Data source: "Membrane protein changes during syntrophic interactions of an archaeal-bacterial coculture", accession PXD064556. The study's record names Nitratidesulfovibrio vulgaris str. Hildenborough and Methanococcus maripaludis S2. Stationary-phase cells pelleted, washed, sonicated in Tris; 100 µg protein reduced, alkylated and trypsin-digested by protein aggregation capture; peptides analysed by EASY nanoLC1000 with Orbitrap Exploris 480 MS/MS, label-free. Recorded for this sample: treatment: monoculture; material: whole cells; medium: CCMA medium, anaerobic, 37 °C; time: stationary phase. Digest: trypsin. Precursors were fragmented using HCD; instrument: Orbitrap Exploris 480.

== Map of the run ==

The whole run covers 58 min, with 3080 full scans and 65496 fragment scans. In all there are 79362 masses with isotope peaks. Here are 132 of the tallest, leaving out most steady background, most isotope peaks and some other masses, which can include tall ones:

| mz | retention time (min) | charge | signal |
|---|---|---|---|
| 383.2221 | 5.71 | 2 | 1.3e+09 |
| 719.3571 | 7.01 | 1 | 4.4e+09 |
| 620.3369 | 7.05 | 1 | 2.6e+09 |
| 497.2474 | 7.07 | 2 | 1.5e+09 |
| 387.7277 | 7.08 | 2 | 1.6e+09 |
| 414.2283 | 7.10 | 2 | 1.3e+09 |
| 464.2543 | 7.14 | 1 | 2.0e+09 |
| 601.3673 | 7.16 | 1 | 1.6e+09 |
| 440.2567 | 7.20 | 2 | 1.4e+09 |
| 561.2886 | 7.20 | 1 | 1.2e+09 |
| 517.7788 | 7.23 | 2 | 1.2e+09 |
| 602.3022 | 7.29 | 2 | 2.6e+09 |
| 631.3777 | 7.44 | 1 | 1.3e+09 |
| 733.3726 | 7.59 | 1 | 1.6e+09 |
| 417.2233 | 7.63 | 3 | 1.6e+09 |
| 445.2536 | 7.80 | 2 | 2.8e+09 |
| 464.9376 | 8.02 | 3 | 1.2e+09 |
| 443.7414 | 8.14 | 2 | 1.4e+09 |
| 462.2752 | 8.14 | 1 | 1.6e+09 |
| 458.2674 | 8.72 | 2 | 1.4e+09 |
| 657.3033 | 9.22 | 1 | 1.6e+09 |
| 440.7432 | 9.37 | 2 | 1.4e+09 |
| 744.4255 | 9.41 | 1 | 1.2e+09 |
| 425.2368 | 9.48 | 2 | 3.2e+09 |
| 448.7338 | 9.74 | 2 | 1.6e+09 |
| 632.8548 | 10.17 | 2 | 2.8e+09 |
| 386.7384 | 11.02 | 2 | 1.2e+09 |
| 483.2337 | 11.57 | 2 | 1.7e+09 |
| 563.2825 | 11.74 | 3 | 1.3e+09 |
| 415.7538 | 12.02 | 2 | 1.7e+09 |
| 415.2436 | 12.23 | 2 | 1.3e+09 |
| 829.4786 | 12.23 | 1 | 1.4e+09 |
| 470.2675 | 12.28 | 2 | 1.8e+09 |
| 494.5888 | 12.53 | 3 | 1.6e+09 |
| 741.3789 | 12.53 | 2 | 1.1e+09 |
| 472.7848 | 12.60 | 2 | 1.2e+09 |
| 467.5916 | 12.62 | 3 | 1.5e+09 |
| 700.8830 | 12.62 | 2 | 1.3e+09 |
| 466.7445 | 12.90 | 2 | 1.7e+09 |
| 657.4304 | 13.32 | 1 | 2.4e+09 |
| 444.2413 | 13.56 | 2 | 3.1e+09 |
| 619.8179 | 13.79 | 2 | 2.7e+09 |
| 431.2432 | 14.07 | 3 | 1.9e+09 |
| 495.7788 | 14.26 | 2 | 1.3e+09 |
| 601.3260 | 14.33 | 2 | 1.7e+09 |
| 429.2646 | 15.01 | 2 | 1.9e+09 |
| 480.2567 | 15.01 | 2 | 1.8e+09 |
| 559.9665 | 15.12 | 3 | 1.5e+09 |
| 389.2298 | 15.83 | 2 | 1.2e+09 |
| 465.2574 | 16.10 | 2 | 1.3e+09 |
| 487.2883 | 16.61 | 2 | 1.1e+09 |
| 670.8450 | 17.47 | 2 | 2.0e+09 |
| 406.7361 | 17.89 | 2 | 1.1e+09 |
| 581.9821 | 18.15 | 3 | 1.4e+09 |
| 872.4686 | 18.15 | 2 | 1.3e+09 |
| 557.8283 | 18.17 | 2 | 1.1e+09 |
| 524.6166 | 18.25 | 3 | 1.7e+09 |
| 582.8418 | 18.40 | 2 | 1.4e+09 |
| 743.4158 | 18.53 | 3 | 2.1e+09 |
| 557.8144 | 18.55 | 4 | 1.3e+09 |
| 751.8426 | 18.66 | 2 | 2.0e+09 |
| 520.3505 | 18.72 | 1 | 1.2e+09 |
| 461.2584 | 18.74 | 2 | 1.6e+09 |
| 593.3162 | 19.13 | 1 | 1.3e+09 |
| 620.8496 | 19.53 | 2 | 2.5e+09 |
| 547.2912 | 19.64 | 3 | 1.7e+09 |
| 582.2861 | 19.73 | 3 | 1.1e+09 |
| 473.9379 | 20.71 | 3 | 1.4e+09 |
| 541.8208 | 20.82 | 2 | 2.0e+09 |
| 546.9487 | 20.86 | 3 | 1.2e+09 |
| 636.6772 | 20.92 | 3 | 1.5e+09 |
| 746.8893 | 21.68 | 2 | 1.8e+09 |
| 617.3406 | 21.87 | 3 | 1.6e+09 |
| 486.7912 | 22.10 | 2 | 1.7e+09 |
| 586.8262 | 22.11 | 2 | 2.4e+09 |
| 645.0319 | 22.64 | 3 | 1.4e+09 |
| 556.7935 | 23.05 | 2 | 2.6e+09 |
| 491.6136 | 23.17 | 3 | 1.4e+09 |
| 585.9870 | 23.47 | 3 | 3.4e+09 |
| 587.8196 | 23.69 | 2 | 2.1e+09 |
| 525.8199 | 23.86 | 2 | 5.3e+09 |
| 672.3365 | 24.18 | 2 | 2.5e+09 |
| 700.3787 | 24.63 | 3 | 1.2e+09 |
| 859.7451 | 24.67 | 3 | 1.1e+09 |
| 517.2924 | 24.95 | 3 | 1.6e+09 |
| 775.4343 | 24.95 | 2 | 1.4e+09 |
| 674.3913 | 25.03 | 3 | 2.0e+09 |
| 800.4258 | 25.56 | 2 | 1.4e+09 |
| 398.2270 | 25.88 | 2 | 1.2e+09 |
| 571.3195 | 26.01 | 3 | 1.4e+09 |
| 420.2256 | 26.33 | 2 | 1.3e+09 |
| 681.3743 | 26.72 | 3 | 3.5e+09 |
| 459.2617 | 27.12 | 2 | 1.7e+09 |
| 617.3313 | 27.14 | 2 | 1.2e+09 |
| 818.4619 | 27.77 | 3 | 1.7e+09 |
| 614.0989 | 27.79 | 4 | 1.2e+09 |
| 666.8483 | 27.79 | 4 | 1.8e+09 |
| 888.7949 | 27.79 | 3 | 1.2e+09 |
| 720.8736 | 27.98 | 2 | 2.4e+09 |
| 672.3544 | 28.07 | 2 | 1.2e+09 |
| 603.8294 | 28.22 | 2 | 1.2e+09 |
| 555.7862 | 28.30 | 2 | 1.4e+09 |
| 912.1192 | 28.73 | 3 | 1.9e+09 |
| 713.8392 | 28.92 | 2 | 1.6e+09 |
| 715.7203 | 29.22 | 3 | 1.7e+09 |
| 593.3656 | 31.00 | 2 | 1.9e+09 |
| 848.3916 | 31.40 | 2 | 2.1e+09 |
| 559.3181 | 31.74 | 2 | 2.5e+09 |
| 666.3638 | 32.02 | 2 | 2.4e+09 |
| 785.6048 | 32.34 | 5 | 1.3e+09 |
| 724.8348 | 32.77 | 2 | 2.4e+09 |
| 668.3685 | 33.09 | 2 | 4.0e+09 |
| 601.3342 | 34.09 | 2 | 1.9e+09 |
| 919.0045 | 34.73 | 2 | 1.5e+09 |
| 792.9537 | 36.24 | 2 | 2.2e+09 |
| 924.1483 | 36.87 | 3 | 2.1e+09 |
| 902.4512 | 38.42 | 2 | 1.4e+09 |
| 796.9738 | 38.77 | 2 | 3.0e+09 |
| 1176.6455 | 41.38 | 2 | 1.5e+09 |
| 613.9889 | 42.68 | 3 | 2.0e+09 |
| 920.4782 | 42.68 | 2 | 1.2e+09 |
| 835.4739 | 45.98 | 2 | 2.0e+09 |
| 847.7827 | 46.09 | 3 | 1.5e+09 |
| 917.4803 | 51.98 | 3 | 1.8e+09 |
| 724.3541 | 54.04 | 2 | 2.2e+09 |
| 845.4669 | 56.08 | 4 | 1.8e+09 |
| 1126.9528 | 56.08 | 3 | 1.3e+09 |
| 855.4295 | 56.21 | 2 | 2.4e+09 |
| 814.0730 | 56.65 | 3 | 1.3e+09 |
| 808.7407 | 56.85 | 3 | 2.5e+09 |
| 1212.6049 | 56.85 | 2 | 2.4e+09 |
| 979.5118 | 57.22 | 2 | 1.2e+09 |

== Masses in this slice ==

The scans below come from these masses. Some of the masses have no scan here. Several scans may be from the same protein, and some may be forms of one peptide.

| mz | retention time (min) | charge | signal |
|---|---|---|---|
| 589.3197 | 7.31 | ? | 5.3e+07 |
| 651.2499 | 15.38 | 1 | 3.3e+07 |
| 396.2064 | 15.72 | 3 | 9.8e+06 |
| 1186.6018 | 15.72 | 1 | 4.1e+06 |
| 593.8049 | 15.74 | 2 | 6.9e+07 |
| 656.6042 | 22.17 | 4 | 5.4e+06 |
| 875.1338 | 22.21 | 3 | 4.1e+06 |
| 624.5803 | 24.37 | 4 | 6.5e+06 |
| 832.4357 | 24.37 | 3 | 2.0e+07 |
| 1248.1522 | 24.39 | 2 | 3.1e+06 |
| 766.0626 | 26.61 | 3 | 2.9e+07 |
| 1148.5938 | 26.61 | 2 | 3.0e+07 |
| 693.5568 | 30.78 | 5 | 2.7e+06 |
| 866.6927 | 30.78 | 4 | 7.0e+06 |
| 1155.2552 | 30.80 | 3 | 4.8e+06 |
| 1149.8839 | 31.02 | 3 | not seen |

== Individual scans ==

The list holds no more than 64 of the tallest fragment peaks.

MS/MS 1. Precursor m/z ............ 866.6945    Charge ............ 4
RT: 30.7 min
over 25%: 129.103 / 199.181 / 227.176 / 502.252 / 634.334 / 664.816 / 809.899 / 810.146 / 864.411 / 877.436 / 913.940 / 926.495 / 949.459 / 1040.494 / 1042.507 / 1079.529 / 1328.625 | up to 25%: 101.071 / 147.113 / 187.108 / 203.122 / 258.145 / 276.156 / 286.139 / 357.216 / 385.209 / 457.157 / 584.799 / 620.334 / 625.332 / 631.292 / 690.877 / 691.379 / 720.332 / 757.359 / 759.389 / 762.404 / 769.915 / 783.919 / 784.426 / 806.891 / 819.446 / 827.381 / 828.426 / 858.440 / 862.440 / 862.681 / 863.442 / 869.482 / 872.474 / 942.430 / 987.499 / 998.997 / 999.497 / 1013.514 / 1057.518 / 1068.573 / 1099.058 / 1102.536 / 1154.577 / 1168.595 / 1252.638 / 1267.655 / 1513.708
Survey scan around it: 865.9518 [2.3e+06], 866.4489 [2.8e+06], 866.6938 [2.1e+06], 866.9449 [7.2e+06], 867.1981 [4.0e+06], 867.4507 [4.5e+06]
First choice: LLEDKYDYKVISVAVDVGQPEDDLKEPEEK (very strong)
Labelled peaks:
y1+	147.113
y2+	276.156
y4+	502.252
y5+	631.292
y6+	759.389
y7+	872.474
y8+	987.499
y9+	1102.536
y11+	1328.625
y11++	664.816
y13+	1513.708
y13++	757.359
y14++	806.891
y15++	864.411
y16++	913.940
y17++	949.459
y18++	998.997
y19++	1042.507
y20++	1099.058
y28++++	810.146
b2+	227.176
b6+	762.404
b7+	877.436
b8+	1040.494
b9+	1168.595
b9++	584.799
b10+	1267.655
b10++	634.334
b11++	690.877
b13++	783.919
b14++	819.446
b16++	926.495
b19++	1068.573
y1-H2O+	129.103
y2-H2O+	258.145
y12-NH3++	720.332
b10-H2O++	625.332
a2+	199.181
p-NH3++++	862.440
internal SV	187.108
internal AVD	286.139
internal DLK	357.216
internal VAVD	385.209
internal PEDD	457.157
Q immonium	101.071
b11++ iso1	691.379
b13++ iso1	784.426
y18++ iso1	999.497

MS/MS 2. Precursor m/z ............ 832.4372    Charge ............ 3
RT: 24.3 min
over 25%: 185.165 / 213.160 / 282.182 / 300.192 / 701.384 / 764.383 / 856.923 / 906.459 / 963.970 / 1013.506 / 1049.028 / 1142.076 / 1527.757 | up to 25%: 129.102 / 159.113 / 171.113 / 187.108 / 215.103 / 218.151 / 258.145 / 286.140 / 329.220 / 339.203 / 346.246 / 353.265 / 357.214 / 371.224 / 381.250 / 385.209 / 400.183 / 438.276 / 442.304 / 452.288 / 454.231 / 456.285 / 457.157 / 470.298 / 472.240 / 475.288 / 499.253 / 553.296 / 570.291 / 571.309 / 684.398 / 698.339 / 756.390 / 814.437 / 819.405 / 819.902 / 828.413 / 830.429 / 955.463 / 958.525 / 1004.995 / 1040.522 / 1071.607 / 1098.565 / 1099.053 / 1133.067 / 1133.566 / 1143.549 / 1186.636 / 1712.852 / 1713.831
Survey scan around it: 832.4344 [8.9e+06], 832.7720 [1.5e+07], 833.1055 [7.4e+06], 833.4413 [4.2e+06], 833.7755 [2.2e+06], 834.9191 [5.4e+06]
First choice: VISVAVDVGQPEDDLKEPEEKAK (very strong)
Labelled peaks:
y2+	218.151
y3+	346.246
y4+	475.288
y6+	701.384
y7+	830.429
y8+	958.525
y9+	1071.607
y10+	1186.636
y13+	1527.757
y13++	764.383
y14++	828.413
y15+	1712.852
y15++	856.923
y16++	906.459
y17++	963.970
y18++	1013.506
y19++	1049.028
y20++	1098.565
y21++	1142.076
b2+	213.160
b3+	300.192
b5+	470.298
b7+	684.398
y1-H2O+	129.102
y3-NH3+	329.220
y14-H2O++	819.405
y14-NH3++	819.902
y17-NH3++	955.463
y18-NH3++	1004.995
y21-H2O++	1133.067
y21-NH3++	1133.566
b3-H2O+	282.182
b4-H2O+	381.250
b5-H2O+	452.288
a2+	185.165
a5+	442.304
internal SV-CO	159.113
internal VA	171.113
internal SV	187.108
internal VD	215.103
internal KE	258.145
internal AVD	286.140
internal DLK	357.214
internal VAVD	385.209
internal DVGQ	400.183
internal PEDD	457.157
internal DDLK	472.240
internal PEDDLK	698.339

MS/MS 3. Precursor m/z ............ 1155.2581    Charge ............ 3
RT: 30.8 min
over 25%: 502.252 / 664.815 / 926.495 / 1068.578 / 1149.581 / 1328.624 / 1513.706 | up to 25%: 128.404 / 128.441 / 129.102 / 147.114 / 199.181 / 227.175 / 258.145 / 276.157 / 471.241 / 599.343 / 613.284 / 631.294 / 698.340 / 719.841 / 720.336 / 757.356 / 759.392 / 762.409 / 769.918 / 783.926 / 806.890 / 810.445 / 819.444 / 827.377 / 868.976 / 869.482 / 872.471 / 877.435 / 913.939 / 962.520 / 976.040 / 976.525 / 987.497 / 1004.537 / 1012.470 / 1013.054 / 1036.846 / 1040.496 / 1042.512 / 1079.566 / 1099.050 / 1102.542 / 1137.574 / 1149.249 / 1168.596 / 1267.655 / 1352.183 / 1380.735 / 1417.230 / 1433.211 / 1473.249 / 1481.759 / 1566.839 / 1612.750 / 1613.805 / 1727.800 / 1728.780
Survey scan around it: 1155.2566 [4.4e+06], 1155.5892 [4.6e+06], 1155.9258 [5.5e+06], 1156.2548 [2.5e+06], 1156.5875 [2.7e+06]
Same neutral mass as scan 1, at another charge and at about the same time. Shared peaks include that scan's y11+, y11++, y13+, y13++, y14++, y16++, y19++ and y20++.
First choice: LLEDKYDYKVISVAVDVGQPEDDLKEPEEK (very strong)
Labelled peaks:
y1+	147.114
y2+	276.157
y4+	502.252
y5+	631.294
y6+	759.392
y7+	872.471
y8+	987.497
y9+	1102.542
y11+	1328.624
y11++	664.815
y13+	1513.706
y13++	757.356
y14+	1612.750
y14++	806.890
y15+	1727.800
y16++	913.939
y19++	1042.512
y20++	1099.050
y25++	1433.211
y27+++	1036.846
b2+	227.175
b4+	471.241
b5+	599.343
b6+	762.409
b7+	877.435
b8+	1040.496
b9+	1168.596
b10+	1267.655
b11+	1380.735
b13+	1566.839
b13++	783.926
b14++	819.444
b15++	868.976
b16++	926.495
b17++	976.040
b18++	1004.537
b19++	1068.578
b25++	1417.230
b26++	1481.759
y1-H2O+	129.102
y2-H2O+	258.145
y5-H2O+	613.284
y12-H2O++	719.841
y12-NH3++	720.336
b14-H2O++	810.445
b26-NH3++	1473.249
a2+	199.181
p-H2O+++	1149.249
p-NH3+++	1149.581
internal PEDDLK	698.340
b15++ iso1	869.482

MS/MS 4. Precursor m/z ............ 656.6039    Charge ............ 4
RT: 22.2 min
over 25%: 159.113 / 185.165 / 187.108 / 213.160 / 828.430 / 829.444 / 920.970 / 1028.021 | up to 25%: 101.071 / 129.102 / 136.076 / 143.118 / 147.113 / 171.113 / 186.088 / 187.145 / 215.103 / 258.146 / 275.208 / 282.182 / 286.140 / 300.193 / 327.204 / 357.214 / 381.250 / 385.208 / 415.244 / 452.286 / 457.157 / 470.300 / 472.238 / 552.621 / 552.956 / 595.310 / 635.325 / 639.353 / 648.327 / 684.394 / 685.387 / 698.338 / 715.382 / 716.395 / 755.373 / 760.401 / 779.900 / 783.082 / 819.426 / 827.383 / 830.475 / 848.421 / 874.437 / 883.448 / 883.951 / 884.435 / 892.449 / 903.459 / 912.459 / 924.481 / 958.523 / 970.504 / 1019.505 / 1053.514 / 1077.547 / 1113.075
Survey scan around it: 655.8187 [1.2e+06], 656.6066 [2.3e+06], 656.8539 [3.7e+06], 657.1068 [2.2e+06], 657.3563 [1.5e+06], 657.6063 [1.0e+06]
Against scan 2, this peptide measures about 128.10 Da heavier. Recurring here: scan 2's b2+, b3+, b5+ and b7+. Moved by the same mass, divided by the ion's charge: that scan's y7+ to 958.523 (y8+ here), y13++ to 828.430 (y14++ here), y15++ to 920.970 (y16++ here), y16++ to 970.504 (y17++ here), y17++ to 1028.021 (y18++ here).
First choice: VISVAVDVGQPEDDLKEPEEKAKK (very strong)
Labelled peaks:
y1+	147.113
y2+	275.208
y7++	415.244
y8+	958.523
y12++	715.382
y13++	779.900
y14++	828.430
y14+++	552.621
y15+++	595.310
y16++	920.970
y17++	970.504
y18++	1028.021
y19++	1077.547
y20++	1113.075
b2+	213.160
b3+	300.193
b5+	470.300
b7+	684.394
y1-H2O+	129.102
y14-H2O++	819.426
y15-H2O++	883.448
y15-NH3++	883.951
y16-NH3++	912.459
y18-NH3++	1019.505
b3-H2O+	282.182
b4-H2O+	381.250
b5-H2O+	452.286
a2+	185.165
internal VA-CO	143.118
internal SV-CO	159.113
internal VA	171.113
internal GQ	186.088
internal SV	187.108
internal VD	215.103
internal KE	258.146
internal AVD	286.140
internal DLK	357.214
internal VAVD	385.208
internal PEDD	457.157
internal DDLK	472.238
internal PEDDLK	698.338
Q immonium	101.071
y14+++ iso1	552.956

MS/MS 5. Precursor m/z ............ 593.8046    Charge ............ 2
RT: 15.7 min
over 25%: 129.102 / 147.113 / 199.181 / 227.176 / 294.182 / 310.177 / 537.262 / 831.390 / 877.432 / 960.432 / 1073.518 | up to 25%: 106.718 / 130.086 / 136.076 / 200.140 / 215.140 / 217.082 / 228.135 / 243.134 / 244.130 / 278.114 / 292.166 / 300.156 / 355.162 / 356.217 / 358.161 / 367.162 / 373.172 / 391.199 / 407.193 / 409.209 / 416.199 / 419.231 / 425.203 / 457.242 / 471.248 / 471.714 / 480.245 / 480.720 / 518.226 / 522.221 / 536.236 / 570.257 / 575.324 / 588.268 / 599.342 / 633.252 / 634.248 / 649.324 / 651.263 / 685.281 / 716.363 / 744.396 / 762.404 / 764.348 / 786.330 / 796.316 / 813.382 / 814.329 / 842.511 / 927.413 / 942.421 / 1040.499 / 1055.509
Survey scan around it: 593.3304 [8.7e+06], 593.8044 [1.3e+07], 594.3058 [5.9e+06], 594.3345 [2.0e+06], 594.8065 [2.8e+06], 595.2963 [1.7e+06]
Relative to scan 1, this peptide measures about 2277.15 Da lighter. Recurring here: scan 1's b2+, b6+, b7+, b8+ and y1+.
First choice: LLEDKYDYK (very strong)
Labelled peaks:
y1+	147.113
y2+	310.177
y3+	425.203
y4+	588.268
y5+	716.363
y6+	831.390
y6++	416.199
y7+	960.432
y7++	480.720
y8+	1073.518
y8++	537.262
b2+	227.176
b3+	356.217
b4+	471.248
b5+	599.342
b6+	762.404
b7+	877.432
b8+	1040.499
y1-H2O+	129.102
y1-NH3+	130.086
y2-H2O+	292.166
y3-H2O+	407.193
y4-H2O+	570.257
y6-H2O+	813.382
y7-H2O+	942.421
y7-H2O++	471.714
y8-H2O+	1055.509
b6-H2O+	744.396
a2+	199.181
internal LE-CO	215.140
internal LE	243.134
internal DK	244.130
internal EDK-H2O	355.162
internal LED	358.161
internal EDK	373.172
internal DKYD	522.221
internal EDKY	536.236
Y immonium	136.076

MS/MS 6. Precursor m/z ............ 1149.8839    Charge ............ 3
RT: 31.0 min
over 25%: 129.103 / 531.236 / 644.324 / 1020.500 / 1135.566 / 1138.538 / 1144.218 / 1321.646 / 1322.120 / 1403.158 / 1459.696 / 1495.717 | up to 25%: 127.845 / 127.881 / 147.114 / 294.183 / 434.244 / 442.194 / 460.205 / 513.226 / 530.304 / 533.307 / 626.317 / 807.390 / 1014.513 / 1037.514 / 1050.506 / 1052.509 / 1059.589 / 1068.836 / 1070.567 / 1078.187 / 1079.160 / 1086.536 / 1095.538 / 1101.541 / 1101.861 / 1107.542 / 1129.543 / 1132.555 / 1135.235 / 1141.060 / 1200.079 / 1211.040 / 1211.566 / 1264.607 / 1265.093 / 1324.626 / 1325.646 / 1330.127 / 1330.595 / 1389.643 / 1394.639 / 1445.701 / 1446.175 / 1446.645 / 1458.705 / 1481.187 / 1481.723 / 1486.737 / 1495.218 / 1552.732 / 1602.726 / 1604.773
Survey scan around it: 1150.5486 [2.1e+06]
First choice: ESKNAIYNEEMVSFENKEMDQREIVGMVK (strong)
Labelled peaks:
y1+	147.114
y4+	434.244
y5+	533.307
y9+	1059.589
y9++	530.304
y17++	1020.500
y19++	1135.566
y20++	1200.079
y21++	1264.607
y23++	1403.158
y24++	1459.696
y25++	1495.218
y1-H2O+	129.103
y11-H2O++	644.324
y23-NH3++	1394.639
b4-NH3+	442.194
b5-NH3+	513.226
b6-NH3+	626.317
p-NH3+++	1144.218
internal MDQR	531.236
y25++ iso1	1495.717

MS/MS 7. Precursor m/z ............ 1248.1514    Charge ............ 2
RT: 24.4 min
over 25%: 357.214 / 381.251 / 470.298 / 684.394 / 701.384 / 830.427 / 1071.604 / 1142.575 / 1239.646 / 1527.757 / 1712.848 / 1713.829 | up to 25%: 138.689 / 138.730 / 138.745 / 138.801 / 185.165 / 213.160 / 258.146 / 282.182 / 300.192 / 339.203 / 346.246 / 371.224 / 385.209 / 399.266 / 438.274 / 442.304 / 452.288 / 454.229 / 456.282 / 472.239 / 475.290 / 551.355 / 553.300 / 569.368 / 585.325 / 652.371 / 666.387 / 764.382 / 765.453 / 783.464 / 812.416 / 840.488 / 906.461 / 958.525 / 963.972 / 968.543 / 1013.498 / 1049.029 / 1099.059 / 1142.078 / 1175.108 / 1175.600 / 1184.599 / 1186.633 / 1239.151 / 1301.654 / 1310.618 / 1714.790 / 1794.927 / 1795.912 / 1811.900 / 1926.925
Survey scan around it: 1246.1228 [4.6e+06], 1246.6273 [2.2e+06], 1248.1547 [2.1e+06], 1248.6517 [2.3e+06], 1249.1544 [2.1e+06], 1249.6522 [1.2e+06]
The same neutral mass as scan 2, at another charge and at about the same time. Recurring here: scan 2's y13+, y13++, y15+, y16++, y17++, y18++, y19++ and y21++.
First choice: VISVAVDVGQPEDDLKEPEEKAK (very strong)
Labelled peaks:
y3+	346.246
y4+	475.290
y6+	701.384
y7+	830.427
y8+	958.525
y9+	1071.604
y10+	1186.633
y11+	1301.654
y13+	1527.757
y13++	764.382
y15+	1712.848
y16+	1811.900
y16++	906.461
y17+	1926.925
y17++	963.972
y18++	1013.498
y19++	1049.029
y21++	1142.078
b2+	213.160
b3+	300.192
b4+	399.266
b5+	470.298
b6+	569.368
b7+	684.394
b8+	783.464
b9+	840.488
b10+	968.543
b17+	1794.927
b22++	1175.108
y7-H2O+	812.416
b3-H2O+	282.182
b4-H2O+	381.251
b5-H2O+	452.288
b6-H2O+	551.355
b7-H2O+	666.387
b8-H2O+	765.453
a2+	185.165
a5+	442.304
p-H2O++	1239.151
p-NH3++	1239.646
internal KE	258.146
internal DLK	357.214
internal VAVD	385.209
internal DDLK	472.239
y21++ iso1	1142.575
b22++ iso1	1175.600

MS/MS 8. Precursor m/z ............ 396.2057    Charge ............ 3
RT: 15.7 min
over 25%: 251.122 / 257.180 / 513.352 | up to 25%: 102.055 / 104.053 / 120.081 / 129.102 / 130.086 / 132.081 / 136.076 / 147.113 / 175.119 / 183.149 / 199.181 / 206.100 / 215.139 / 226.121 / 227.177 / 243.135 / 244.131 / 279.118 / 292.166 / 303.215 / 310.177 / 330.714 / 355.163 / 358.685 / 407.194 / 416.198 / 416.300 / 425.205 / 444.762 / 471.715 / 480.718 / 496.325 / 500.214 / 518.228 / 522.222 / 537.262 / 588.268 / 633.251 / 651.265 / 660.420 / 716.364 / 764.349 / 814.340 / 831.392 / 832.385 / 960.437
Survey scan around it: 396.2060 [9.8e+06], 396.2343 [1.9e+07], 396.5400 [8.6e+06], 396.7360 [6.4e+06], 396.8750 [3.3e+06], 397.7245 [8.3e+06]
Same neutral mass as scan 5, in a different charge state and at about the same time. Shared peaks include scan 5's y3+, y4+, y5+, y6+, y6++, y7+, y7++ and y8++.
First choice: LLEDKYDYK (very strong)
Labelled peaks:
y1+	147.113
y2+	310.177
y3+	425.205
y4+	588.268
y5+	716.364
y5++	358.685
y6+	831.392
y6++	416.198
y7+	960.437
y7++	480.718
y8++	537.262
b2+	227.177
y1-H2O+	129.102
y1-NH3+	130.086
y2-H2O+	292.166
y3-H2O+	407.194
y7-H2O++	471.715
a2+	199.181
internal DKYD	522.222
E immonium	102.055
Y immonium	136.076

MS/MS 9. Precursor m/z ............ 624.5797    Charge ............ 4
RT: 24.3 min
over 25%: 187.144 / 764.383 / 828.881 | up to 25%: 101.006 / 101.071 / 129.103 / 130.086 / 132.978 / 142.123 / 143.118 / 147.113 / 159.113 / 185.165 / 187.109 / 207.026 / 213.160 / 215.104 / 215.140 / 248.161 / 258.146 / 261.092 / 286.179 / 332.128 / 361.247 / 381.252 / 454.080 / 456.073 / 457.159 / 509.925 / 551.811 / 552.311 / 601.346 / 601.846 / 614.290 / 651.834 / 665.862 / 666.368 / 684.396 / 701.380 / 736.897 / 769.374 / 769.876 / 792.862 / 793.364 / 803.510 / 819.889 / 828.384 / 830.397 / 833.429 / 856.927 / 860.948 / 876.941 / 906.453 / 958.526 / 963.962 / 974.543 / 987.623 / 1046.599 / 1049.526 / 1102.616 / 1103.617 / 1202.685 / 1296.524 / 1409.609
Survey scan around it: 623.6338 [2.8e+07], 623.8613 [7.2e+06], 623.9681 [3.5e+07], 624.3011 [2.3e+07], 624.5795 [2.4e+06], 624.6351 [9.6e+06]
Same neutral mass as scan 2, at another charge and at about the same time. Shared peaks include scan 2's b2+, b7+, y6+, y8+, y13++, y15++, y16++ and y17++.
First choice: VISVAVDVGQPEDDLKEPEEKAK (strong)
Labelled peaks:
y1+	147.113
y6+	701.380
y8+	958.526
y13++	764.383
y13+++	509.925
y15++	856.927
y16++	906.453
y17++	963.962
b2+	213.160
b7+	684.396
b16++	833.429
y1-H2O+	129.103
y1-NH3+	130.086
y14-NH3++	819.889
b4-H2O+	381.252
a2+	185.165
Q immonium	101.071

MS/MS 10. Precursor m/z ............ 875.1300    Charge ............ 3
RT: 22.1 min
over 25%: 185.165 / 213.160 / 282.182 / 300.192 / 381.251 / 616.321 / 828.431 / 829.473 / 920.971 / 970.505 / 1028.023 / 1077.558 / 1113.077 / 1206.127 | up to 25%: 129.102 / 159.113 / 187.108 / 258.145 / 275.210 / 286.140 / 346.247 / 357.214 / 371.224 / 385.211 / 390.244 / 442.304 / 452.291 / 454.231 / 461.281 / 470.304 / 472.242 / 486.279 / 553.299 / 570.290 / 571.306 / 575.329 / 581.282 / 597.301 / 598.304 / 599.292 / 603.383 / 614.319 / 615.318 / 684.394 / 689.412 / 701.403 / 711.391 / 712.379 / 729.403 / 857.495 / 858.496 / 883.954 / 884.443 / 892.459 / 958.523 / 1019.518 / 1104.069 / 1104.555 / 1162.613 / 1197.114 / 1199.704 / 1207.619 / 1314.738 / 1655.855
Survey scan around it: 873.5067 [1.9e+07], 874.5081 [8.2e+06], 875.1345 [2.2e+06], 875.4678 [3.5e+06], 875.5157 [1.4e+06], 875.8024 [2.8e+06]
Same neutral mass as scan 4, in a different charge state and at about the same time. The peaks in common include that scan's y2+, y8+, y14++, y16++, y17++, y18++, y19++ and y20++.
First choice: VISVAVDVGQPEDDLKEPEEKAKK (strong)
Labelled peaks:
y2+	275.210
y3+	346.247
y5+	603.383
y7+	829.473
y8+	958.523
y10+	1199.704
y11+	1314.738
y14+	1655.855
y14++	828.431
y15++	892.459
y16++	920.971
y17++	970.505
y18++	1028.023
y19++	1077.558
y20++	1113.077
y21++	1162.613
y22++	1206.127
b2+	213.160
b3+	300.192
b5+	470.304
b7+	684.394
y1-H2O+	129.102
y15-NH3++	883.954
y18-NH3++	1019.518
y20-H2O++	1104.069
y20-NH3++	1104.555
y22-H2O++	1197.114
b3-H2O+	282.182
b4-H2O+	381.251
b5-H2O+	452.291
a2+	185.165
a5+	442.304
internal SV-CO	159.113
internal SV	187.108
internal KE	258.145
internal AVD	286.140
internal DLK	357.214
internal VAVD	385.211
internal DDLK	472.242

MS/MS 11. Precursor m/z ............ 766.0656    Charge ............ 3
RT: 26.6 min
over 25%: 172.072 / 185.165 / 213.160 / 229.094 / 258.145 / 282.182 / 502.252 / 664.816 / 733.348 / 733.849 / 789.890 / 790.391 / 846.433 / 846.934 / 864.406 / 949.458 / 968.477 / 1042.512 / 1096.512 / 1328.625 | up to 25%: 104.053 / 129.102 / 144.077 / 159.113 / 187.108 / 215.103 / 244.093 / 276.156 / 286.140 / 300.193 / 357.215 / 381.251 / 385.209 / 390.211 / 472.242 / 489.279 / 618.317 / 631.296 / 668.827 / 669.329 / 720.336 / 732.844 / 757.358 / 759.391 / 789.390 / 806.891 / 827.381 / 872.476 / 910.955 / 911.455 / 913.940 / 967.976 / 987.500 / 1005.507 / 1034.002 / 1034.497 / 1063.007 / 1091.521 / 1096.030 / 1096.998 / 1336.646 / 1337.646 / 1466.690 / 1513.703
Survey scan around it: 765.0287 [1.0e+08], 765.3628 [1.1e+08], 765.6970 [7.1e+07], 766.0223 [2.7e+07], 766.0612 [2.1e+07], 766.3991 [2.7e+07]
Compared with scan 7, the neutral mass is about 199.11 Da lighter. Shared peaks include that scan's b2+ and b3+. Shifted by that mass, divided by the ion's charge: that scan's y9+ to 872.476 (y7+ here), y10+ to 987.500 (y8+ here), y13+ to 1328.625 (y11+ here), y13++ to 664.816 (y11++ here), y15+ to 1513.703 (y13+ here).
First choice: VISVAVDVGQPEDDLKEPEEK (strong)
Labelled peaks:
y2+	276.156
y4+	502.252
y5+	631.296
y6+	759.391
y7+	872.476
y8+	987.500
y11+	1328.625
y11++	664.816
y13+	1513.703
y13++	757.358
y14++	806.891
y15++	864.406
y16++	913.940
y17++	949.458
y19++	1042.512
b2+	213.160
b3+	300.193
y1-H2O+	129.102
y2-H2O+	258.145
y12-NH3++	720.336
y19-NH3++	1034.002
b3-H2O+	282.182
b4-H2O+	381.251
a2+	185.165
internal SV-CO	159.113
internal SV	187.108
internal VD	215.103
internal AVD	286.140
internal DLK	357.215
internal VAVD	385.209
internal DDLK	472.242
y19-NH3++ iso1	1034.497

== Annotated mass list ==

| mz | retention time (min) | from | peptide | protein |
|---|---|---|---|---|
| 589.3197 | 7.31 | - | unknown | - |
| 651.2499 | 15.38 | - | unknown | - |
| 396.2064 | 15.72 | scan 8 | LLEDKYDYK | argG |
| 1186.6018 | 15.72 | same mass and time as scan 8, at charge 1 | LLEDKYDYK | argG |
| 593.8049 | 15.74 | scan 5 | LLEDKYDYK | argG |
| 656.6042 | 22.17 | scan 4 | VISVAVDVGQPEDDLKEPEEKAKK | argG |
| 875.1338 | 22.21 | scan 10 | VISVAVDVGQPEDDLKEPEEKAKK | argG |
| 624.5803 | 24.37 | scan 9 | VISVAVDVGQPEDDLKEPEEKAK | argG |
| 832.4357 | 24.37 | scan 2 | VISVAVDVGQPEDDLKEPEEKAK | argG |
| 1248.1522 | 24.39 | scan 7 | VISVAVDVGQPEDDLKEPEEKAK | argG |
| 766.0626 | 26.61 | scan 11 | VISVAVDVGQPEDDLKEPEEK | argG |
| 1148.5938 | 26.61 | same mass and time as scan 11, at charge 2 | VISVAVDVGQPEDDLKEPEEK | argG |
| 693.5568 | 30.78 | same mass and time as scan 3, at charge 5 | LLEDKYDYKVISVAVDVGQPEDDLKEPEEK | argG |
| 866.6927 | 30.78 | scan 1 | LLEDKYDYKVISVAVDVGQPEDDLKEPEEK | argG |
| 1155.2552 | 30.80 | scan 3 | LLEDKYDYKVISVAVDVGQPEDDLKEPEEK | argG |
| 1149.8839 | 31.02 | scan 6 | ESKNAIYNEEMVSFENKEMDQREIVGMVK | a variant or close relative of argG |

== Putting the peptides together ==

- Scans 1, 2, 3, 4, 5, 6, 7, 8, 9, 10 and 11: 6 peptides of Argininosuccinate synthase (argG, P61527) or of its close relatives.